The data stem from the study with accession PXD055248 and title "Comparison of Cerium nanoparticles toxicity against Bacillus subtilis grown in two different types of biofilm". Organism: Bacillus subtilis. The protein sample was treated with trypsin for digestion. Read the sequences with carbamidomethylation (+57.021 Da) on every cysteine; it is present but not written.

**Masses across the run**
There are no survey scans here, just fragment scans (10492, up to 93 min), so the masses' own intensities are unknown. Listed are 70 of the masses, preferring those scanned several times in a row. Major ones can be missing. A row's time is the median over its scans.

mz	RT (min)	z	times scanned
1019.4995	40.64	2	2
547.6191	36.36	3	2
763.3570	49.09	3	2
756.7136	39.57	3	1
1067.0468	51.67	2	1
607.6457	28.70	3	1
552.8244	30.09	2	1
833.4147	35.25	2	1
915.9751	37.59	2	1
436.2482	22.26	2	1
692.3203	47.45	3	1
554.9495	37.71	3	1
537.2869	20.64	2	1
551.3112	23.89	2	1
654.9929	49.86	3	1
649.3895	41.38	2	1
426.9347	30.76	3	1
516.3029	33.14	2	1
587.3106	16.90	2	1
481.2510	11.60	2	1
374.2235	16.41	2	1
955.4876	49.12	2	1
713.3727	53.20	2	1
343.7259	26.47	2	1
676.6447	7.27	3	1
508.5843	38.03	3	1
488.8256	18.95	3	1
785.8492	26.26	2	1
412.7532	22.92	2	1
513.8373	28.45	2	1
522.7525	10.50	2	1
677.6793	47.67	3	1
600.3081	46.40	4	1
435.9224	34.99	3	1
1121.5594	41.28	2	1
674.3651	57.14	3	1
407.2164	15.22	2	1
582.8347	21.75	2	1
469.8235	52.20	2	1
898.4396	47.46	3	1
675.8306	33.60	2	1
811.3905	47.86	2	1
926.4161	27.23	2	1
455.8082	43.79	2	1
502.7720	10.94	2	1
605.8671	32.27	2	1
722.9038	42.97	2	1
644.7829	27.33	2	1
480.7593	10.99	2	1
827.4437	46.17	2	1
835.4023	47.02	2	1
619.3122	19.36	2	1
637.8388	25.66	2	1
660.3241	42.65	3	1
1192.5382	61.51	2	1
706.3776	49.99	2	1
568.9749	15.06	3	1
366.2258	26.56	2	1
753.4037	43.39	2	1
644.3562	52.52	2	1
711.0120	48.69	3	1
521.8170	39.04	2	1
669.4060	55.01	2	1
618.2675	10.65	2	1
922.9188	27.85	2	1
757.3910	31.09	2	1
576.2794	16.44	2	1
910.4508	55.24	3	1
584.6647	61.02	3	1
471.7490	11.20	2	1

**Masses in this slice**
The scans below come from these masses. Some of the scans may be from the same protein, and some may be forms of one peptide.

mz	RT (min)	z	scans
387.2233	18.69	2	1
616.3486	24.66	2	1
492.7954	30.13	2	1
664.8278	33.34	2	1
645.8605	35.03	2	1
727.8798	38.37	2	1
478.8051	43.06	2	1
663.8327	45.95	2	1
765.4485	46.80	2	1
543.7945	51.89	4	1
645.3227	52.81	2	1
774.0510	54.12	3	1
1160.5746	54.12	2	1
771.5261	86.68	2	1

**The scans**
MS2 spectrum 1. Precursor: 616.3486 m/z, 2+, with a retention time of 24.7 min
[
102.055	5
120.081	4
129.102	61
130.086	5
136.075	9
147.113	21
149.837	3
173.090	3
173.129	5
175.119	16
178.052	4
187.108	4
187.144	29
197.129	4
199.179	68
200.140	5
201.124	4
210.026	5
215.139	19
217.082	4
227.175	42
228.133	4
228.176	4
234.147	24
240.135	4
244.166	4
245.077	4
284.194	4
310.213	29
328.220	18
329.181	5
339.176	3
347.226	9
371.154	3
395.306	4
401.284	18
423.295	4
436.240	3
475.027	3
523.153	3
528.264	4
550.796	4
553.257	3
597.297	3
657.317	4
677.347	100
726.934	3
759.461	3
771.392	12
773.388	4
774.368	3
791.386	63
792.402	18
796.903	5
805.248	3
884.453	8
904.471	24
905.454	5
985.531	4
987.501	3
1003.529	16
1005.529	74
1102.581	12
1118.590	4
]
Best match: ILTINPGSTSTK (prob. 99%)
Protein: Probable butyrate kinase (buk, P54532)
Fragment annotation:
- y1-H2O, 129.102
- y1-NH3, 130.086
- y1, 147.113
- internal LT-CO, 187.144
- internal LT-H2O, 197.129
- a2, 199.179
- internal IN-CO, 200.140
- internal LT, 215.139
- b2, 227.175
- internal IN, 228.133
- b3-H2O, 310.213
- b3, 328.220
- internal TIN, 329.181
- y7++, 339.176
- b4-H2O, 423.295
- y4, 436.240
- y11-H2O++, 550.796
- y7, 677.347
- y8-H2O, 773.388
- y8-NH3, 774.368
- y8, 791.386
- y9, 904.471
- y10-H2O, 987.501
- y10, 1005.529
- y11, 1118.590

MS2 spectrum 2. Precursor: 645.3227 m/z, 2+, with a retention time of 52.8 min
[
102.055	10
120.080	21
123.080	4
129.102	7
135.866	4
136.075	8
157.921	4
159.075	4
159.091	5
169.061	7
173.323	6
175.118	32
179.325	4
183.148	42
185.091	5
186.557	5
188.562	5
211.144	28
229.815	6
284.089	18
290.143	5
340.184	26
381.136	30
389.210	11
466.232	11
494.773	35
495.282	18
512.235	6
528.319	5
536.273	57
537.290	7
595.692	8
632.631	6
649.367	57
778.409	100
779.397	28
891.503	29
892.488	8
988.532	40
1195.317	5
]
Best match: EGDPLEIFVDR (prob. 99%)
Protein: Stage V sporulation protein T (spoVT, P37554)
Fragment annotation:
- a1, 102.055
- imm. F, 120.080
- a2, 159.075
- b2-H2O, 169.061
- y1, 175.118
- internal PL-CO, 183.148
- internal PL, 211.144
- b3-H2O, 284.089
- y2, 290.143
- internal PLE, 340.184
- b4-H2O, 381.136
- y3, 389.210
- y8++, 494.773
- b5, 512.235
- y4, 536.273
- y5, 649.367
- y6, 778.409
- y7, 891.503
- y8, 988.532

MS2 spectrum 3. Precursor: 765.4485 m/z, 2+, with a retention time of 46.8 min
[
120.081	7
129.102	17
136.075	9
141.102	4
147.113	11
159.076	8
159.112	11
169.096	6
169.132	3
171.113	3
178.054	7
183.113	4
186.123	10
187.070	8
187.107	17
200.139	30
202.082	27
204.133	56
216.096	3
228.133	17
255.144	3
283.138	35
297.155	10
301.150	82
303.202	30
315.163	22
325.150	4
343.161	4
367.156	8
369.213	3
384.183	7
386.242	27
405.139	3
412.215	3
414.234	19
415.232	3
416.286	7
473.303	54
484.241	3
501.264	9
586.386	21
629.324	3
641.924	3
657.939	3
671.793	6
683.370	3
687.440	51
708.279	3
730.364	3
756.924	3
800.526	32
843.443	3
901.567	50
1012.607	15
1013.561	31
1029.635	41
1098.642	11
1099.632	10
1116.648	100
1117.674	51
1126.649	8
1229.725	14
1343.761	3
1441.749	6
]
Best match: VSNLSQTITIGLVGK (prob. 99%)
Protein: CTP synthase (pyrG, P13242)
Fragment annotation:
- y1-H2O, 129.102
- y1, 147.113
- a2, 159.112
- b2-H2O, 169.096
- internal IG, 171.113
- y2-H2O, 186.123
- b2, 187.107
- internal NL-CO, 200.139
- internal SN, 202.082
- y2, 204.133
- internal SQ, 216.096
- internal NL, 228.133
- b3-H2O, 283.138
- internal SNL-H2O, 297.155
- b3, 301.150
- y3, 303.202
- internal SNL, 315.163
- b4, 414.234
- y4, 416.286
- y5, 473.303
- b5-NH3, 484.241
- b5, 501.264
- y6, 586.386
- b6, 629.324
- y7, 687.440
- b7, 730.364
- prec-NH3++, 756.924
- y8, 800.526
- b8, 843.443
- y9, 901.567
- y10-NH3, 1012.607
- y10, 1029.635
- y11-H2O, 1098.642
- y11-NH3, 1099.632
- y11, 1116.648
- y12, 1229.725

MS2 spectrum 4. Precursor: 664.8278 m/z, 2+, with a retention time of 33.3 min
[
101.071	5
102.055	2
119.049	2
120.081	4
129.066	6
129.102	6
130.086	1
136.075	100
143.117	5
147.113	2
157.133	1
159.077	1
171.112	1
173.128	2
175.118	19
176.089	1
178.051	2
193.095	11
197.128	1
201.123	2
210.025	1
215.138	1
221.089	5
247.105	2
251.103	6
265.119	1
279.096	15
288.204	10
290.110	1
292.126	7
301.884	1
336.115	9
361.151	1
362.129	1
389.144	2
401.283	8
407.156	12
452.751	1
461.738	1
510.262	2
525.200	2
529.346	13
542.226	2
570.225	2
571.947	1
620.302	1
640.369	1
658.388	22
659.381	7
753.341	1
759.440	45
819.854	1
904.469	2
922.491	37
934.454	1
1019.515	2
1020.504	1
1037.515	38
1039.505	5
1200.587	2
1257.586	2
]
Best match: AGYDYTEQLIR (prob. 99%)
Protein: Intracellular iron chaperone frataxin (fra, Q797E6)
Fragment annotation:
- a2, 101.071
- imm. E, 102.055
- b2, 129.066
- imm. Y, 136.075
- y1, 175.118
- internal GY-CO, 193.095
- internal GY, 221.089
- internal YT-H2O, 247.105
- internal YD-CO, 251.103
- internal YT, 265.119
- internal YD, 279.096
- y2, 288.204
- b3, 292.126
- b4-H2O, 389.144
- y3, 401.283
- b4, 407.156
- y7-H2O++, 452.751
- y8-H2O++, 510.262
- y4, 529.346
- a5, 542.226
- b5, 570.225
- y10-H2O++, 620.302
- y5-H2O, 640.369
- y5, 658.388
- y6, 759.440
- y7, 922.491
- y8-H2O, 1019.515
- y8-NH3, 1020.504
- y8, 1037.515
- y9, 1200.587
- y10, 1257.586

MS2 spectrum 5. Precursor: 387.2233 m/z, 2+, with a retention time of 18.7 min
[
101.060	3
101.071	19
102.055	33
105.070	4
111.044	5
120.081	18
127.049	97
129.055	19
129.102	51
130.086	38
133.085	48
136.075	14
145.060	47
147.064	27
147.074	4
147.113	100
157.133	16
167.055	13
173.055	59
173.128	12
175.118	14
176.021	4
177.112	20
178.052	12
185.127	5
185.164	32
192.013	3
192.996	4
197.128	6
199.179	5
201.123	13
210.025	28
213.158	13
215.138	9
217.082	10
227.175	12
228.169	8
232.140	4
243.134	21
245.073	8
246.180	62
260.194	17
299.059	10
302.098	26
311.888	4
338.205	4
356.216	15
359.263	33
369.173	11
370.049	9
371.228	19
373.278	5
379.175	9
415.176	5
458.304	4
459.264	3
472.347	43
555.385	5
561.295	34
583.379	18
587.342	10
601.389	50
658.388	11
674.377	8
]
Best match: DGEVILK (prob. 98%)
Protein: Stage V sporulation protein T (spoVT, P37554)
Fragment annotation:
- imm. E, 102.055
- y1-H2O, 129.102
- y1-NH3, 130.086
- a2, 145.060
- y1, 147.113
- b2, 173.055
- y4-NH3++, 228.169
- y2, 260.194
- b3, 302.098
- y3, 373.278
- y4, 472.347
- y5-H2O, 583.379
- y5, 601.389

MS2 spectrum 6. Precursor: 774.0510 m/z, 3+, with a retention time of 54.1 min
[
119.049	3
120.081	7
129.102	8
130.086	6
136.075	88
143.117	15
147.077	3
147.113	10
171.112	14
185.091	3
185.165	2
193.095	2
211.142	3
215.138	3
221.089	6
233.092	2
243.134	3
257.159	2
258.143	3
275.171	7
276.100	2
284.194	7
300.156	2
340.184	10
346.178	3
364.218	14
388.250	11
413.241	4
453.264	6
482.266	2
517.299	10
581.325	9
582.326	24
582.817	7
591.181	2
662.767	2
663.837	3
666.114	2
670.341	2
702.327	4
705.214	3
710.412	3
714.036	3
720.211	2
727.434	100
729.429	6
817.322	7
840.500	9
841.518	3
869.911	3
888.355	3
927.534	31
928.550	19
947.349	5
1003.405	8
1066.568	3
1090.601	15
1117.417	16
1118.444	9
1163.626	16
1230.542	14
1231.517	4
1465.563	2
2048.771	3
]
Best match: AVIECEDADNLYSIPLELQK (prob. 99%)
Protein: CTP synthase (pyrG, P13242)
Fragment annotation:
- y1-H2O, 129.102
- y1-NH3, 130.086
- imm. Y, 136.075
- a2, 143.117
- y1, 147.113
- b2, 171.112
- internal IP, 211.142
- internal IE-CO, 215.138
- internal IE, 243.134
- y2-H2O, 257.159
- y2-NH3, 258.143
- y2, 275.171
- b3, 284.194
- internal PLE, 340.184
- y6++, 364.218
- y3, 388.250
- b4, 413.241
- y4, 517.299
- internal PLELQ, 581.325
- y6-NH3, 710.412
- y6, 727.434
- y8, 927.534
- b9, 1003.405
- y9, 1090.601
- b11, 1230.542

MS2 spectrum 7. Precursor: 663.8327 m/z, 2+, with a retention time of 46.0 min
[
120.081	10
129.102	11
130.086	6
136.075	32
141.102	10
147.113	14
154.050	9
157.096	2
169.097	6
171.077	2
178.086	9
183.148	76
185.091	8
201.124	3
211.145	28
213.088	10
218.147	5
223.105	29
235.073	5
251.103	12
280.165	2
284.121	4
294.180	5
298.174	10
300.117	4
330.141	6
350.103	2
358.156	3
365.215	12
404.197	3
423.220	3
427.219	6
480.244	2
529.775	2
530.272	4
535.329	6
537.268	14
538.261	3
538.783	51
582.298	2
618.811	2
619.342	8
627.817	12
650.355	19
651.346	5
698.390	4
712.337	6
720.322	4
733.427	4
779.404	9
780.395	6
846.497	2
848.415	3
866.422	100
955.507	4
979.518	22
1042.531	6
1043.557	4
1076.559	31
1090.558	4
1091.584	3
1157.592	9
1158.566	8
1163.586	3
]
Best match: YSPISELGDFAK (prob. 99%)
Protein: Stage V sporulation protein T (spoVT, P37554)
Fragment annotation:
- imm. F, 120.081
- y1-H2O, 129.102
- y1-NH3, 130.086
- imm. Y, 136.075
- y1, 147.113
- internal SP-CO, 157.096
- internal PI-CO, 183.148
- internal SP, 185.091
- y2-NH3, 201.124
- internal PI, 211.145
- y2, 218.147
- a2, 223.105
- b2, 251.103
- internal SPI-H2O, 280.165
- internal SPI, 298.174
- b3-H2O, 330.141
- y3, 365.215
- internal PISE, 427.219
- y4, 480.244
- y10-H2O++, 529.775
- y10-NH3++, 530.272
- y5, 537.268
- y10++, 538.783
- y11++, 582.298
- y6, 650.355
- y7, 779.404
- y8-H2O, 848.415
- y8, 866.422
- y9, 979.518
- y10, 1076.559
- y11, 1163.586

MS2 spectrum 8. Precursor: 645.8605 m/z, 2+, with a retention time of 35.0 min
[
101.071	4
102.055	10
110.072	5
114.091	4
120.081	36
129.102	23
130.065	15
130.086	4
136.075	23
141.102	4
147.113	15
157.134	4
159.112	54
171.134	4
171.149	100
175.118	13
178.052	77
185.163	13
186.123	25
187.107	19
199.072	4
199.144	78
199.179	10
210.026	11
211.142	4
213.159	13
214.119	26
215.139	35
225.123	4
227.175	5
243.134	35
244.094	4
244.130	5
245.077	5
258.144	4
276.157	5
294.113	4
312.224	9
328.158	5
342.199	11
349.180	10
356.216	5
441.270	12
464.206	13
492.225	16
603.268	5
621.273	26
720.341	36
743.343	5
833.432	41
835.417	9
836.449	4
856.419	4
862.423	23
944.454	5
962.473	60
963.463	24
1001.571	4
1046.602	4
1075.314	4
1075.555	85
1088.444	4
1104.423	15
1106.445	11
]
Best match: unassigned

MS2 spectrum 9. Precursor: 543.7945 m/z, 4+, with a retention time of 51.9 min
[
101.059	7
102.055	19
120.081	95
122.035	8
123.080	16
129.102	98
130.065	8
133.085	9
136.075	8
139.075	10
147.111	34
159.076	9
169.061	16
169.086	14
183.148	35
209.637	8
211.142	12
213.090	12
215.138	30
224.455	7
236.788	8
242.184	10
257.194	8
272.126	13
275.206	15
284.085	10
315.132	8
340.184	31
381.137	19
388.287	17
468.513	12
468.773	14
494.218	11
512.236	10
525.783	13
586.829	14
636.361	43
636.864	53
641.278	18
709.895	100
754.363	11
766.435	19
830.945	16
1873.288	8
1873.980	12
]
Best match: EGDPLEIFVDRDGEVILKK (prob. 90%)
Protein: Stage V sporulation protein T (spoVT, P37554)
Fragment annotation:
- a1, 102.055
- imm. F, 120.081
- y1-H2O, 129.102
- y1, 147.111
- a2, 159.076
- b2-H2O, 169.061
- internal PL-CO, 183.148
- internal PL, 211.142
- internal LK, 242.184
- y2-H2O, 257.194
- y2, 275.206
- b3-H2O, 284.085
- internal PLE, 340.184
- b4-H2O, 381.137
- y3, 388.287
- y16++++, 468.513
- b5-H2O, 494.218
- b5, 512.236
- y10++, 586.829
- y11++, 636.361
- y11++ M+1, 636.864
- b6, 641.278
- y12++, 709.895
- b7, 754.363
- y13++, 766.435

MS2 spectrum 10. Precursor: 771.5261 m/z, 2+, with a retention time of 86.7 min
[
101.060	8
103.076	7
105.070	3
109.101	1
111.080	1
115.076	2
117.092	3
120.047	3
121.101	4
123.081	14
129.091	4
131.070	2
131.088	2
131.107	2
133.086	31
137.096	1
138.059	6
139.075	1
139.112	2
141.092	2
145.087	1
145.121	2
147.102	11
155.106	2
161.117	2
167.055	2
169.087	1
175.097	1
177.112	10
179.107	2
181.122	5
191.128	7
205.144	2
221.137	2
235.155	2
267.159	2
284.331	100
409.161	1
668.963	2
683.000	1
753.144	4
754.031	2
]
Best match: unknown

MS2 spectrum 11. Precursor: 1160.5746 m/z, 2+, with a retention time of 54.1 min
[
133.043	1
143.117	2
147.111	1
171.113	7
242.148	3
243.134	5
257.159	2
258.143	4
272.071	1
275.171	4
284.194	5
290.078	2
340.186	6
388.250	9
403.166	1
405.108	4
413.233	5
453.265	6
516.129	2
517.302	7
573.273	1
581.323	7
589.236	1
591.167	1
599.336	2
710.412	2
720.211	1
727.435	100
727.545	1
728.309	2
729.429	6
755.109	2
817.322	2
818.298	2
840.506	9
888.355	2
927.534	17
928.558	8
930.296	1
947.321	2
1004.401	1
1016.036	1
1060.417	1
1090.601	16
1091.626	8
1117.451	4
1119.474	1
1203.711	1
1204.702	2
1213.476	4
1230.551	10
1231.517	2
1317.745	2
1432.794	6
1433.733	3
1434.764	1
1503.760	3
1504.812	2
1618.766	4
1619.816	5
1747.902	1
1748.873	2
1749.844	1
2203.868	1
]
Same neutral mass as scan 6, in a different charge state and at about the same time. The peaks in common include that scan's b11, y1, y2, y3, y4, y6, y8 and y9.
Best match: AVIECEDADNLYSIPLELQK (prob. 99%)
Protein: CTP synthase (pyrG, P13242)
Fragment annotation:
- imm. C(cam), 133.043
- a2, 143.117
- y1, 147.111
- b2, 171.113
- internal LQ, 242.148
- internal IE, 243.134
- y2-H2O, 257.159
- y2-NH3, 258.143
- y2, 275.171
- b3, 284.194
- internal PLE, 340.186
- y3, 388.250
- internal IEC, 403.166
- internal CED, 405.108
- b4, 413.233
- y4, 517.302
- b5, 573.273
- y6-NH3, 710.412
- y6, 727.435
- y7, 840.506
- y8, 927.534
- y9, 1090.601
- b10, 1117.451
- y10, 1203.711
- b11, 1230.551
- y11, 1317.745
- y12, 1432.794
- y15, 1747.902

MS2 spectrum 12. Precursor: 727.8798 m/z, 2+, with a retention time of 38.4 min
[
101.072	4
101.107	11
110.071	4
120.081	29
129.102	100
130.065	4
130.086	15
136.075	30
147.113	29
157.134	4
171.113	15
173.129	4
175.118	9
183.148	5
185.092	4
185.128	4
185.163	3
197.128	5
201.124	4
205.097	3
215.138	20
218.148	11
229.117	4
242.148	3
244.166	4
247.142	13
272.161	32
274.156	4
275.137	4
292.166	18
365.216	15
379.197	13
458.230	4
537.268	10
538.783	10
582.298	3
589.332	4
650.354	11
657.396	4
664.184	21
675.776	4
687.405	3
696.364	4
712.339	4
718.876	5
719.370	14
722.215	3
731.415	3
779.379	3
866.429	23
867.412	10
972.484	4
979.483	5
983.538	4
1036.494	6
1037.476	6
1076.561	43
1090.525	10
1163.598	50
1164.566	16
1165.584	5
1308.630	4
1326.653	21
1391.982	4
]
Relative to scan 7, the neutral mass is about 128.09 Da heavier. The peaks in common include scan 7's y3, y5, y6, y8, y10, y10++, y11 and y11++. Shifted by that mass: that scan's b2 to 379.197 (b3 here).
Best match: KYSPISELGDFAK (prob. 99%)
Protein: Stage V sporulation protein T (spoVT, P37554)
Fragment annotation:
- a1, 101.107
- imm. F, 120.081
- y1-H2O, 129.102
- y1-NH3, 130.086
- imm. Y, 136.075
- y1, 147.113
- internal LG, 171.113
- internal SP, 185.092
- y2-NH3, 201.124
- y2, 218.148
- b2-H2O, 274.156
- b2-NH3, 275.137
- b2, 292.166
- y3, 365.216
- b3, 379.197
- y5, 537.268
- y10++, 538.783
- y11++, 582.298
- b5, 589.332
- y6, 650.354
- prec-H2O++, 718.876
- prec-NH3++, 719.370
- y7, 779.379
- y8, 866.429
- y10, 1076.561
- b10, 1090.525
- y11, 1163.598
- b12, 1308.630
- y12, 1326.653

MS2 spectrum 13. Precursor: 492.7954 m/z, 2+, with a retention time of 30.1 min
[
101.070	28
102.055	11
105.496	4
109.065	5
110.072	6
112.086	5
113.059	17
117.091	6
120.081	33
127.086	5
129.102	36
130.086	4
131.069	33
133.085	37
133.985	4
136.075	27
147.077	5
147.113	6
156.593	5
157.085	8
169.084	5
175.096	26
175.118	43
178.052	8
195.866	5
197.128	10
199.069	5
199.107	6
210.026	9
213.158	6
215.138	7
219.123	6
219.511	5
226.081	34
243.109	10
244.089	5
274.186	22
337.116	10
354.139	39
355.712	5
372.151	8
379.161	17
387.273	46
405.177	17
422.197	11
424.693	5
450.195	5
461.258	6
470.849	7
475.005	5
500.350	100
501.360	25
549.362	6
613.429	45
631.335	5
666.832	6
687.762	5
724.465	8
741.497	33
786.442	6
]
Best match: ENQILLVR (prob. 99%)
Protein: Putative ADP-ribose pyrophosphatase YjhB (yjhB, C0SPC3)
Fragment annotation:
- imm. Q, 101.070
- a1, 102.055
- imm. R-NH3, 112.086
- y1, 175.118
- internal LV, 213.158
- b2-H2O, 226.081
- internal NQ, 243.109
- b2, 244.089
- y2, 274.186
- b3-H2O, 354.139
- b3, 372.151
- y3, 387.273
- y4, 500.350
- y5, 613.429
- y6-NH3, 724.465
- y6, 741.497

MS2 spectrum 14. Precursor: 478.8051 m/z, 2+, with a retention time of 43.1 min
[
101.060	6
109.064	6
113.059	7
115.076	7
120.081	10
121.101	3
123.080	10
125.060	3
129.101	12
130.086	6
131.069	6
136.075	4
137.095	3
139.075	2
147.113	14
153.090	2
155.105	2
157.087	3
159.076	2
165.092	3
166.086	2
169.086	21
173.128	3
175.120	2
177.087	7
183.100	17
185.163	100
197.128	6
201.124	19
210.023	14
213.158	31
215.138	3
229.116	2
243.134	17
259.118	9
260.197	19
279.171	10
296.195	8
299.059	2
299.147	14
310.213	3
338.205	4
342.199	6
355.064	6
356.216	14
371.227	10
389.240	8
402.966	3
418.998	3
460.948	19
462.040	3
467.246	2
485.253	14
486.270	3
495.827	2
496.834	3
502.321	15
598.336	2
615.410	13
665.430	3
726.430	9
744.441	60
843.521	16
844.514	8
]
Best match: LVEIIELK (prob. 99%)
Protein: CTP synthase (pyrG, P13242)
Fragment annotation:
- y1-H2O, 129.101
- y1-NH3, 130.086
- y1, 147.113
- a2, 185.163
- internal VE-CO, 201.124
- b2, 213.158
- internal EI-CO, 215.138
- internal VE, 229.116
- internal EI, 243.134
- y2, 260.197
- internal EII-H2O, 338.205
- b3, 342.199
- internal EII, 356.216
- y3-H2O, 371.227
- y3, 389.240
- y4, 502.321
- y5, 615.410
- y6-H2O, 726.430
- y6, 744.441
- y7, 843.521

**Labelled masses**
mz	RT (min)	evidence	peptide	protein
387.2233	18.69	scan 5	DGEVILK	spoVT
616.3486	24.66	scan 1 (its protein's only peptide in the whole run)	ILTINPGSTSTK	buk (rests on one peptide)
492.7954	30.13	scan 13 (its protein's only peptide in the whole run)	ENQILLVR	yjhB (rests on one peptide)
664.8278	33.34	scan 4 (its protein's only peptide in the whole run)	AGYDYTEQLIR	fra (rests on one peptide)
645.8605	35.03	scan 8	no label	-
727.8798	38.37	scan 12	KYSPISELGDFAK	spoVT
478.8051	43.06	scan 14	LVEIIELK	pyrG
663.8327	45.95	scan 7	YSPISELGDFAK	spoVT
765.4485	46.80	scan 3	VSNLSQTITIGLVGK	pyrG
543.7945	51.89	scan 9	EGDPLEIFVDRDGEVILKK	spoVT
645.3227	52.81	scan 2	EGDPLEIFVDR	spoVT
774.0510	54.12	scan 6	AVIECEDADNLYSIPLELQK	pyrG
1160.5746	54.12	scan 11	AVIECEDADNLYSIPLELQK	pyrG
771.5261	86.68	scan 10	no label	-

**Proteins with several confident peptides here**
- Scans 2, 5, 7, 9 and 12: 5 peptides of Stage V sporulation protein T (spoVT, P37554). These scans cover residues 30-60 of its 178 residues.
- Scans 3, 6, 11 and 14: 3 peptides of CTP synthase (pyrG, P13242). These scans cover residues 235-254, 284-298 and 489-496 of its 535 residues.